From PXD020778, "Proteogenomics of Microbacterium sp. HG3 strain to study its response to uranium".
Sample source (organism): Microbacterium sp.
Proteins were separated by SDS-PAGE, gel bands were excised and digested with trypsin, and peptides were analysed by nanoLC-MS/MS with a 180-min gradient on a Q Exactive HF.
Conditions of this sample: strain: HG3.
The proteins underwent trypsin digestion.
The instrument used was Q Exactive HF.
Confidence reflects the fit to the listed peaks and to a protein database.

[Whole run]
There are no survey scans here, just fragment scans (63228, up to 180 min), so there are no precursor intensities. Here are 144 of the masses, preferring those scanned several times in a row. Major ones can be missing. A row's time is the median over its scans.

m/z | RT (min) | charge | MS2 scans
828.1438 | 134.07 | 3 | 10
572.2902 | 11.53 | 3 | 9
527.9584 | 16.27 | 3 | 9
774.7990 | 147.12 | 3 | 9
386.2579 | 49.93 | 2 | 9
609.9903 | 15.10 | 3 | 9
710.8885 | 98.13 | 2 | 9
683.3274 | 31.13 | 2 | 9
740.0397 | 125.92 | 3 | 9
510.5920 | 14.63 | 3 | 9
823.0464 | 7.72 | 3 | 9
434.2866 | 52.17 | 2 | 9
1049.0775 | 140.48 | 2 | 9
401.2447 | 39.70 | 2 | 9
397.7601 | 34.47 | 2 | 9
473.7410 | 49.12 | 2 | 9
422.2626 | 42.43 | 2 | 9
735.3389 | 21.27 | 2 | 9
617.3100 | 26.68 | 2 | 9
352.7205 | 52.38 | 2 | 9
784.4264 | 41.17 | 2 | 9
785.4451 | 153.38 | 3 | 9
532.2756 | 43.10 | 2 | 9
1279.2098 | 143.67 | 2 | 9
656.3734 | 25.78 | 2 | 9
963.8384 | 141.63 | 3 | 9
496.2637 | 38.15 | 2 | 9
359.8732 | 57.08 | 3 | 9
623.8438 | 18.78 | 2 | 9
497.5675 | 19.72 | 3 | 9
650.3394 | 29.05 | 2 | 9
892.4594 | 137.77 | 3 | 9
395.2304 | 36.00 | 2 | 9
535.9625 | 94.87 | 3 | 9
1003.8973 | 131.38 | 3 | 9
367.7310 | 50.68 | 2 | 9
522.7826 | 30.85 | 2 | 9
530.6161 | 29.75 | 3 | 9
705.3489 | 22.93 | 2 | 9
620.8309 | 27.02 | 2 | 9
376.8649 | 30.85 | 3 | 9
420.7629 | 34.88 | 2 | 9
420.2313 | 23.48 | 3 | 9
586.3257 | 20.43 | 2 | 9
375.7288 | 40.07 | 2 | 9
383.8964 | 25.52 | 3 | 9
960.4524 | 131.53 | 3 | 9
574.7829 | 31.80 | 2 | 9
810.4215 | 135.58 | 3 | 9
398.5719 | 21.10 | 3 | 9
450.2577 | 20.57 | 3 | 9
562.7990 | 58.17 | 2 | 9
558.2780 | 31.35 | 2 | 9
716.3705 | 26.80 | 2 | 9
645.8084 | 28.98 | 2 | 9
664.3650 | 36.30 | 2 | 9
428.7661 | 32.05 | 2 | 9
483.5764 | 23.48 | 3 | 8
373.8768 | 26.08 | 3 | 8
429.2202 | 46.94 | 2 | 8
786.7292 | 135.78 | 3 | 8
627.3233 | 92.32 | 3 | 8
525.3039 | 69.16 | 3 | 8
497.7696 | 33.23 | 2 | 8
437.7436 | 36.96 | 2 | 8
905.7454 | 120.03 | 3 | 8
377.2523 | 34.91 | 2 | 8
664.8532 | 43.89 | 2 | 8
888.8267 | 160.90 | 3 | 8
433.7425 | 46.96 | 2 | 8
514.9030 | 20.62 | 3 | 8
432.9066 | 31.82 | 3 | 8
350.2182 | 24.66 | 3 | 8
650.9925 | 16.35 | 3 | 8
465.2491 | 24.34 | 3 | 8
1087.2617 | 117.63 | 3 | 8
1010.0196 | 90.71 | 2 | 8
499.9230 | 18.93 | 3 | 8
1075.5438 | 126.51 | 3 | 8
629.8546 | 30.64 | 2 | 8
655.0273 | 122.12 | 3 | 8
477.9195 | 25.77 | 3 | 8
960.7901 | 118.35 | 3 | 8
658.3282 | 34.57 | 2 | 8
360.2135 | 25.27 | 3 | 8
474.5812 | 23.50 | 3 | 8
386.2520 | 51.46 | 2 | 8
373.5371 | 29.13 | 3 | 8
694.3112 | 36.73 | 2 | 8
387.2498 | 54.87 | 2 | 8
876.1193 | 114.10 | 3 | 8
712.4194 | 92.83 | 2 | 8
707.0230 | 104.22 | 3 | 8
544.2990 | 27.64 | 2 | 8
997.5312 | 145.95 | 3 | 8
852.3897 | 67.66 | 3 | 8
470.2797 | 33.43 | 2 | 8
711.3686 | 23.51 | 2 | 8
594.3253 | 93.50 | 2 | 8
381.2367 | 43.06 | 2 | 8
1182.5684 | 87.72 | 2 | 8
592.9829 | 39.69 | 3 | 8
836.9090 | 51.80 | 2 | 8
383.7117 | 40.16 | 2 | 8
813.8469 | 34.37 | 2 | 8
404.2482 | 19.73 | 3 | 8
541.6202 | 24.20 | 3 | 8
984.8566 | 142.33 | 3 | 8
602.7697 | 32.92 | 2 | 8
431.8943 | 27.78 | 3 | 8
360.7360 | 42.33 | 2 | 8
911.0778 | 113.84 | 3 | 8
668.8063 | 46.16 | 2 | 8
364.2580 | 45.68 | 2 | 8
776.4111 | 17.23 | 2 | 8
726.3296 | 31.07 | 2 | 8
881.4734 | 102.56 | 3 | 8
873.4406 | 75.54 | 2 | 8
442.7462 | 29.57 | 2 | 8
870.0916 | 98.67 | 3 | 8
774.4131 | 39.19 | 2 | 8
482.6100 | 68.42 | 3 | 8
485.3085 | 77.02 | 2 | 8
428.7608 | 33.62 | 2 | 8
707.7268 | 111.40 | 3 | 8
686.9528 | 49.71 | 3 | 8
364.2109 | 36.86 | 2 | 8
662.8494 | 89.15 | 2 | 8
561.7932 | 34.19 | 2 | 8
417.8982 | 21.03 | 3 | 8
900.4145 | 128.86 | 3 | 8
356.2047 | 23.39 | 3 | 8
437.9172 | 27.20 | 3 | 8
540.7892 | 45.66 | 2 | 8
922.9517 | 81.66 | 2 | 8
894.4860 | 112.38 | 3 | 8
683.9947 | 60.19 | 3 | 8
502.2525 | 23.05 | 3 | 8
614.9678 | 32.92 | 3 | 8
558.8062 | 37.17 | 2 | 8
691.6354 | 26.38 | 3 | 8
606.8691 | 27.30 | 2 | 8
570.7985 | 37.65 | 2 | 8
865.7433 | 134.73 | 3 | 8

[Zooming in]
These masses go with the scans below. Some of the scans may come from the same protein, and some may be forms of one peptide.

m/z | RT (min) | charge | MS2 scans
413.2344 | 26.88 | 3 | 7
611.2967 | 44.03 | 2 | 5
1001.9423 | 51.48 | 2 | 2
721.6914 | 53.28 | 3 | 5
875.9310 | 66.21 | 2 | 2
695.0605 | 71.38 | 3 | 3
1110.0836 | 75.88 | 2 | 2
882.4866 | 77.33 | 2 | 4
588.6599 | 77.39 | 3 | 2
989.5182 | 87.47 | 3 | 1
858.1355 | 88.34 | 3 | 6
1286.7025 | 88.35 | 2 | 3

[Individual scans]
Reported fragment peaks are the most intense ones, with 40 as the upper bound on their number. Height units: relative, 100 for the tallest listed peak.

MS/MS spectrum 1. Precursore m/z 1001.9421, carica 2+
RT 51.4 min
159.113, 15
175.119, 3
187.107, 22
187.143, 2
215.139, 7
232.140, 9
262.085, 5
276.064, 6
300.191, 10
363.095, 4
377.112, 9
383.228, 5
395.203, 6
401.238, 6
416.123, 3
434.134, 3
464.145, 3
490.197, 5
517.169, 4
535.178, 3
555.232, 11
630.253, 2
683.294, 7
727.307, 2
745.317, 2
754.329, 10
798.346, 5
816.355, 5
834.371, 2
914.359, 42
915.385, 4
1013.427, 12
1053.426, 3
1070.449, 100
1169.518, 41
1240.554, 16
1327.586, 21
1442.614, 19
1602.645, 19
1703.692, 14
Top candidate: SVLTC[Carbamidomethyl]DSAVGVC[Carbamidomethyl]AQC[Carbamidomethyl]YGR
Confidence: 0.99
From: DNA-directed RNA polymerase subunit beta' (rpoC, A0AAJ5VCT3, Microbacterium maritypicum)
What each peak is: y1 = 175.119; y2 = 232.140; y3 = 395.203; y4 = 555.232; y5 = 683.294; y6 = 754.329; y7 = 914.359; y8 = 1013.427; y9 = 1070.449; y10 = 1169.518; y11 = 1240.554; y12 = 1327.586; y13 = 1442.614; y14 = 1602.645; y15 = 1703.692; b2 = 187.107; b3 = 300.191; b4 = 401.238; b8 = 834.371; y9-NH3 = 1053.426; b4-H2O = 383.228; b7-H2O = 745.317; b8-H2O = 816.355; a2 = 159.113; LT-CO internal = 187.143; LT internal = 215.139; TC[Carbamidomethyl] internal = 262.085; C[Carbamidomethyl]D internal = 276.064; C[Carbamidomethyl]DS internal = 363.095; TC[Carbamidomethyl]D internal = 377.112; C[Carbamidomethyl]DSA internal = 434.134; TC[Carbamidomethyl]DS internal = 464.145; LTC[Carbamidomethyl]D internal = 490.197

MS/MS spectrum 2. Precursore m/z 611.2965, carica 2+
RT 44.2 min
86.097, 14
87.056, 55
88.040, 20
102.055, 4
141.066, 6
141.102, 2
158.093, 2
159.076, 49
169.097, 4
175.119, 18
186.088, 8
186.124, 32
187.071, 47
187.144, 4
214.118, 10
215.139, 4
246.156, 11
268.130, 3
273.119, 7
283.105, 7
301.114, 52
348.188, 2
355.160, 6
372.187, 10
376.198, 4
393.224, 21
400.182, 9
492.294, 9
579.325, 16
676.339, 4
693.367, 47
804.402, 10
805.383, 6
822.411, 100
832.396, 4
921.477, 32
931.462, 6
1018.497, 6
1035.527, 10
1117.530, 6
Top candidate: DANVENSVFAR
Confidence: 0.99
From: DNA-directed RNA polymerase subunit beta' (rpoC, A0AAJ5VCT3, Microbacterium maritypicum)
What each peak is: y1 = 175.119; y2 = 246.156; y3 = 393.224; y4 = 492.294; y5 = 579.325; y6 = 693.367; y7 = 822.411; y8 = 921.477; y9 = 1035.527; b2 = 187.071; b3 = 301.114; b4 = 400.182; y1-NH3 = 158.093; y3-NH3 = 376.198; y6-NH3 = 676.339; y7-H2O = 804.402; y7-NH3 = 805.383; y9-NH3 = 1018.497; b3-H2O = 283.105; a1 = 88.040; a2 = 159.076; a3 = 273.119; a4 = 372.187; AN internal = 186.088; NV-CO internal = 186.124; NV internal = 214.118; imm. N = 87.056; imm. E = 102.055

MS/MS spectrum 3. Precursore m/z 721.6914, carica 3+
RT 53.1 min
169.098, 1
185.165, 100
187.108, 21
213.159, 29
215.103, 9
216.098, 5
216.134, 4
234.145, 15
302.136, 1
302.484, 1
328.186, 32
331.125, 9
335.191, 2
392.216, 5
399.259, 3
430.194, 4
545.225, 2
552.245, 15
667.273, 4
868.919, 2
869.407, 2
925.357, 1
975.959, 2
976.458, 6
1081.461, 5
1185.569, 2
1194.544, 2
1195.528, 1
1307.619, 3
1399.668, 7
Top candidate: LVDVSQDVIIREEDC[Carbamidomethyl]GTSK
Confidence: 0.99
From: DNA-directed RNA polymerase subunit beta' (rpoC, A0AAJ5VCT3, Microbacterium maritypicum)
What each peak is: y2 = 234.145; y3 = 335.191; y4 = 392.216; y5 = 552.245; y6 = 667.273; y8 = 925.357; y9 = 1081.461; y10 = 1194.544; y11 = 1307.619; y15²⁺ = 868.919; y17²⁺ = 975.959; b2 = 213.159; b3 = 328.186; y2-H2O = 216.134; a2 = 185.165; VS-H2O internal = 169.098; VS internal = 187.108; VD internal = 215.103; SQ internal = 216.098; DVS internal = 302.136; SQD internal = 331.125; DVSQ internal = 430.194

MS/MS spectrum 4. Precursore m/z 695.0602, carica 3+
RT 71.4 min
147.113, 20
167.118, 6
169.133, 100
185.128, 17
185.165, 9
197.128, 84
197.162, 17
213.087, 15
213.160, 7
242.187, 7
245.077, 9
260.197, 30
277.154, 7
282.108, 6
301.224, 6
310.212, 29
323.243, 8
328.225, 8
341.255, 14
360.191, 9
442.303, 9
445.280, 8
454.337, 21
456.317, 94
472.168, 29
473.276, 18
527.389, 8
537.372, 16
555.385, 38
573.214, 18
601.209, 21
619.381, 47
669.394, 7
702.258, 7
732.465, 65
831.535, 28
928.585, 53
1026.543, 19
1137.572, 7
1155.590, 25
Top candidate: KVILTPDSGDEPVIYPVLK
Confidence: 0.99
From: DNA-directed RNA polymerase subunit beta' (rpoC, A0AAJ5VCT3, Microbacterium maritypicum)
What each peak is: y1 = 147.113; y2 = 260.197; y4 = 456.317; y5 = 619.381; y6 = 732.465; y7 = 831.535; y8 = 928.585; b3 = 341.255; b4 = 454.337; b5 = 555.385; b10 = 1026.543; b11 = 1155.590; y2-H2O = 242.187; b3-H2O = 323.243; b5-H2O = 537.372; b11-H2O = 1137.572; a5 = 527.389; PV-CO internal = 169.133; VI-CO internal = 185.165; PV internal = 197.128; PD internal = 213.087; VI internal = 213.160; DE internal = 245.077; IY internal = 277.154; PVI internal = 310.212; ILT internal = 328.225; YPV internal = 360.191; PDSGD internal = 472.168; PVIY internal = 473.276; PDSGDE internal = 601.209; PVIYPV internal = 669.394

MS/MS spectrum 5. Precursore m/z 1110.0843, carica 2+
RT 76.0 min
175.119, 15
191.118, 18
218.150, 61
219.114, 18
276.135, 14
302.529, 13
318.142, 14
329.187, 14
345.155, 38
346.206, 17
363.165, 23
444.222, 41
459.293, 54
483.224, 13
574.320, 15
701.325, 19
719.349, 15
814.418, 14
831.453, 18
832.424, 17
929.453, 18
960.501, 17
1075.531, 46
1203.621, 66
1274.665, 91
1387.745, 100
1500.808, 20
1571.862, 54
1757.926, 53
Top candidate: AFGSVGEAILAKDEGSLDLQAK
Confidence: 0.99
From: DNA-directed RNA polymerase subunit beta' (rpoC, A0AAJ5VCT3, Microbacterium maritypicum)
What each peak is: y2 = 218.150; y3 = 346.206; y4 = 459.293; y5 = 574.320; y8 = 831.453; y9 = 960.501; y10 = 1075.531; y11 = 1203.621; y12 = 1274.665; y13 = 1387.745; y14 = 1500.808; y15 = 1571.862; y17 = 1757.926; b2 = 219.114; b3 = 276.135; b4 = 363.165; b9 = 832.424; y3-NH3 = 329.187; b4-H2O = 345.155; b5-H2O = 444.222; b8-H2O = 701.325; b9-H2O = 814.418; a2 = 191.118

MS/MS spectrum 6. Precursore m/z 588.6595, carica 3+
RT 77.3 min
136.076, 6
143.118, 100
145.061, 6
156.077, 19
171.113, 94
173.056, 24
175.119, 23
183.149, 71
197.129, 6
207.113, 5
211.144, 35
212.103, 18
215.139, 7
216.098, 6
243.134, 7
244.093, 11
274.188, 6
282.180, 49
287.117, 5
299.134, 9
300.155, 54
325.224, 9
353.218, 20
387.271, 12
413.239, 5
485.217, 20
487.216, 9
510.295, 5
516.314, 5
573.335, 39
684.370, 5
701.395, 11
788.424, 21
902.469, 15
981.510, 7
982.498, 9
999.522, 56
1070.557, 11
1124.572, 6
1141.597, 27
Top candidate: GLELPIAAPNSQGELVR
Confidence: 0.99
From: DNA-directed RNA polymerase subunit beta' (rpoC, A0AAJ5VCT3, Microbacterium maritypicum)
What each peak is: y1 = 175.119; y2 = 274.188; y3 = 387.271; y4 = 516.314; y5 = 573.335; y6 = 701.395; y7 = 788.424; y8 = 902.469; y9 = 999.522; y10 = 1070.557; y11 = 1141.597; b2 = 171.113; b3 = 300.155; b4 = 413.239; b5 = 510.295; y6-NH3 = 684.370; y9-H2O = 981.510; y9-NH3 = 982.498; y11-NH3 = 1124.572; a2 = 143.118; LP-CO internal = 183.149; LP internal = 211.144; PN internal = 212.103; LE-CO internal = 215.139; SQ internal = 216.098; LE internal = 243.134; PIA internal = 282.180; PNS internal = 299.134; PIAA internal = 353.218

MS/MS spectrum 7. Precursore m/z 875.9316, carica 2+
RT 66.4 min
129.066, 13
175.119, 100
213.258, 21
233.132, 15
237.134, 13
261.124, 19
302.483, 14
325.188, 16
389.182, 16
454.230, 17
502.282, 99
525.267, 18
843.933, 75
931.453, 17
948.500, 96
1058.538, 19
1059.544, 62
Top candidate: M[Oxidation]LQEAVDALFDNGRR
Confidence: 0.90
From: DNA-directed RNA polymerase subunit beta' (rpoC, A0AAJ5VCT3, Microbacterium maritypicum)
What each peak is: y1 = 175.119; y4 = 502.282; y8 = 948.500; b2 = 261.124; b3 = 389.182; y8-NH3 = 931.453; b4-CH4SO = 454.230; b5-CH4SO = 525.267; a2 = 233.132

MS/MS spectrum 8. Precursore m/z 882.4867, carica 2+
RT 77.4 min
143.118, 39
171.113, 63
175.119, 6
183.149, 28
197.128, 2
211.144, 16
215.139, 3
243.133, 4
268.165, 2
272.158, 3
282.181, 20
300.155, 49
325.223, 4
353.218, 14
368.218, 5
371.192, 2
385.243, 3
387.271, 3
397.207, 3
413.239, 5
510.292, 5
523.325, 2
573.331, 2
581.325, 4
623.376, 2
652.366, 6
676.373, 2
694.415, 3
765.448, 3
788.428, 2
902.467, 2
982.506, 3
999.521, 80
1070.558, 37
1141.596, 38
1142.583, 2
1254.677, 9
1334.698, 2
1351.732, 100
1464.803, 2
The same neutral mass as scan 6, at another charge and at about the same time. The peaks in common include scan 6's y1, y3, y5, y7, y8, y9, y10 and y11.
Top candidate: GLELPIAAPNSQGELVR
Confidence: 0.99
From: DNA-directed RNA polymerase subunit beta' (rpoC, A0AAJ5VCT3, Microbacterium maritypicum)
What each peak is: y1 = 175.119; y3 = 387.271; y5 = 573.331; y7 = 788.428; y8 = 902.467; y9 = 999.521; y10 = 1070.558; y11 = 1141.596; y12 = 1254.677; y13 = 1351.732; y13²⁺ = 676.373; y14 = 1464.803; b2 = 171.113; b3 = 300.155; b4 = 413.239; b5 = 510.292; b6 = 623.376; b7 = 694.415; b8 = 765.448; y13-NH3 = 1334.698; a2 = 143.118; a3 = 272.158; a4 = 385.243; LP-CO internal = 183.149; LP internal = 211.144; LE-CO internal = 215.139; LE internal = 243.133; PIA internal = 282.181; PIAA internal = 353.218

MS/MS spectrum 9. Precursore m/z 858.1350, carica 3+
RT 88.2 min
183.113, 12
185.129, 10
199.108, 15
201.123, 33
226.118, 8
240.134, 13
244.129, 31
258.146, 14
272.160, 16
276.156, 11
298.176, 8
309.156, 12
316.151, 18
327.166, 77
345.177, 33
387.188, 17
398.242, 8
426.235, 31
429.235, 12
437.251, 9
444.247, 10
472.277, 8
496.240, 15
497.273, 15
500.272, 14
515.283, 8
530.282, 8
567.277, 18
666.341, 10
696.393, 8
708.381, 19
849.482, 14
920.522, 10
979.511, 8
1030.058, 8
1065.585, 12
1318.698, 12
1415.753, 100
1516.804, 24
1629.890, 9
Top candidate: SGVTVALSDILTPPNKAEIVAGYEK
Confidence: 0.99
From: DNA-directed RNA polymerase subunit beta' (rpoC, A0AAJ5VCT3, Microbacterium maritypicum)
What each peak is: y2 = 276.156; y4 = 496.240; y5 = 567.277; y6 = 666.341; y9 = 979.511; y12 = 1318.698; y13 = 1415.753; y13²⁺ = 708.381; y14 = 1516.804; y15 = 1629.890; b3 = 244.129; b4 = 345.177; b5 = 444.247; b6 = 515.283; y2-H2O = 258.146; b3-H2O = 226.118; b4-H2O = 327.166; b5-H2O = 426.235; b6-H2O = 497.273; VT-H2O internal = 183.113; AL internal = 185.129; TP internal = 199.108; VT internal = 201.123; TVA internal = 272.160; PPN internal = 309.156; LSD internal = 316.151; ALSD internal = 387.188; LSDI internal = 429.235; PPNK internal = 437.251

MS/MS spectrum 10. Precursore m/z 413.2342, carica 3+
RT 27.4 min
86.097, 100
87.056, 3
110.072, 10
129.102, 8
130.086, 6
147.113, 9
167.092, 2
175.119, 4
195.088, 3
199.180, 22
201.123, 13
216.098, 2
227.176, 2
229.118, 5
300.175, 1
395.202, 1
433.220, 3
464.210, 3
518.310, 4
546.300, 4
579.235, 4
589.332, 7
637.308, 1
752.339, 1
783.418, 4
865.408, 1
Top candidate: LIDLGHSQNIK
Confidence: 0.90
From: DNA-directed RNA polymerase subunit beta' (rpoC, A0AAJ5VCT3, Microbacterium maritypicum)
What each peak is: y1 = 147.113; y5 = 589.332; y7 = 783.418; b2 = 227.176; b10²⁺ = 546.300; y1-H2O = 129.102; y1-NH3 = 130.086; a2 = 199.180; GH-CO internal = 167.092; GH internal = 195.088; ID-CO internal = 201.123; SQ internal = 216.098; ID internal = 229.118; LGHS internal = 395.202; imm. L/I = 86.097; imm. N = 87.056; imm. H = 110.072

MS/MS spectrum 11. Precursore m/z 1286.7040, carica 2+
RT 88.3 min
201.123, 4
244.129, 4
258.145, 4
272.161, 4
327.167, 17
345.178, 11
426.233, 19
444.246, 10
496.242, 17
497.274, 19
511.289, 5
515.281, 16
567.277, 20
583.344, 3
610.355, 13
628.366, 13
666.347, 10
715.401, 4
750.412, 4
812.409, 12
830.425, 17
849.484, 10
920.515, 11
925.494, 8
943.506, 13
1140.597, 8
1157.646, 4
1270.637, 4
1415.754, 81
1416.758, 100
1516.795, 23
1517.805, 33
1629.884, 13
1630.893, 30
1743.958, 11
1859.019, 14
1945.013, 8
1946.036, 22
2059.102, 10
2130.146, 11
Same neutral mass as scan 9, at another charge and at about the same time. Recurring here: that scan's b5, b6, y4, y5, y6, y13, y14 and y15.
Top candidate: SGVTVALSDILTPPNKAEIVAGYEK
Confidence: 0.99
From: DNA-directed RNA polymerase subunit beta' (rpoC, A0AAJ5VCT3, Microbacterium maritypicum)
What each peak is: y4 = 496.242; y5 = 567.277; y6 = 666.347; y13 = 1415.754; y14 = 1516.795; y15 = 1629.884; y18 = 1945.013; b3 = 244.129; b4 = 345.178; b5 = 444.246; b6 = 515.281; b7 = 628.366; b8 = 715.401; b9 = 830.425; b10 = 943.506; b12 = 1157.646; y2-H2O = 258.145; b4-H2O = 327.167; b5-H2O = 426.233; b6-H2O = 497.274; b7-H2O = 610.355; b9-H2O = 812.409; b10-H2O = 925.494; b23-NH3²⁺ = 1140.597; VT internal = 201.123; TVA internal = 272.161; y13 M+1 = 1416.758; y14 M+1 = 1517.805

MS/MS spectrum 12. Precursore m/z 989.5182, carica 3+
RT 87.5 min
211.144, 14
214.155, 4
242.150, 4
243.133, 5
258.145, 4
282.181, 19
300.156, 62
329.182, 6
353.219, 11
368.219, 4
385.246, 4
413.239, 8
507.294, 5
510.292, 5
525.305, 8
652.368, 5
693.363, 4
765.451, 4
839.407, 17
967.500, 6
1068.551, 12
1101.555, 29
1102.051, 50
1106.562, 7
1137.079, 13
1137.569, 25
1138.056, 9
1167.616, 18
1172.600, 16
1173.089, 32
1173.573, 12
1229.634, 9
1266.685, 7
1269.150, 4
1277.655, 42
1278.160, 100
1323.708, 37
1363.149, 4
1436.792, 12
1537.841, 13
Compared with scan 8, this peptide measures about 1202.57 Da heavier. Recurring here: scan 8's b3, b4, b5 and b8. Moved by the same mass, divided by the ion's charge: that scan's y13²⁺ to 1277.655 (y24²⁺ here).
Top candidate: GLELPIAAPNSQGELVRDANVENSVFAR
Confidence: 0.90
From: DNA-directed RNA polymerase subunit beta' (rpoC, A0AAJ5VCT3, Microbacterium maritypicum)
What each peak is: y6 = 693.363; y10 = 1106.562; y20²⁺ = 1101.555; y21²⁺ = 1137.079; y22²⁺ = 1172.600; y24²⁺ = 1277.655; b3 = 300.156; b4 = 413.239; b5 = 510.292; b8 = 765.451; y24-NH3²⁺ = 1269.150; a4 = 385.246; PIA internal = 282.181; PIAA internal = 353.219; y20²⁺ M+1 = 1102.051; y24²⁺ M+1 = 1278.160

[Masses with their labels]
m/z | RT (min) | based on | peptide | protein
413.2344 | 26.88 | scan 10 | LIDLGHSQNIK | rpoC
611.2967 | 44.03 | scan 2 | DANVENSVFAR | rpoC
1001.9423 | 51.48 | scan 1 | SVLTC[Carbamidomethyl]DSAVGVC[Carbamidomethyl]AQC[Carbamidomethyl]YGR | rpoC
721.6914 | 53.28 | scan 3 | LVDVSQDVIIREEDC[Carbamidomethyl]GTSK | rpoC
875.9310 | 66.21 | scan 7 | M[Oxidation]LQEAVDALFDNGRR | rpoC
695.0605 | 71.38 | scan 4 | KVILTPDSGDEPVIYPVLK | rpoC
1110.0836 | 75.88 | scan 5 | AFGSVGEAILAKDEGSLDLQAK | rpoC
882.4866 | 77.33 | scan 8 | GLELPIAAPNSQGELVR | rpoC
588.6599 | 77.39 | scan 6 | GLELPIAAPNSQGELVR | rpoC
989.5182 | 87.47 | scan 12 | GLELPIAAPNSQGELVRDANVENSVFAR | rpoC
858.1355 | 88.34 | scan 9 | SGVTVALSDILTPPNKAEIVAGYEK | rpoC
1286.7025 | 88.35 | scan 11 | SGVTVALSDILTPPNKAEIVAGYEK | rpoC

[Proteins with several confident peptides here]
- Scans 1, 2, 3, 4, 5, 6, 7, 8, 9, 10, 11 and 12: 10 peptides of DNA-directed RNA polymerase subunit beta' (rpoC, A0AAJ5VCT3, Microbacterium maritypicum). These scans cover residues 373-387, 460-470, 601-622, 710-734, 860-906, 947-964 and 1048-1066 of its 1291 residues.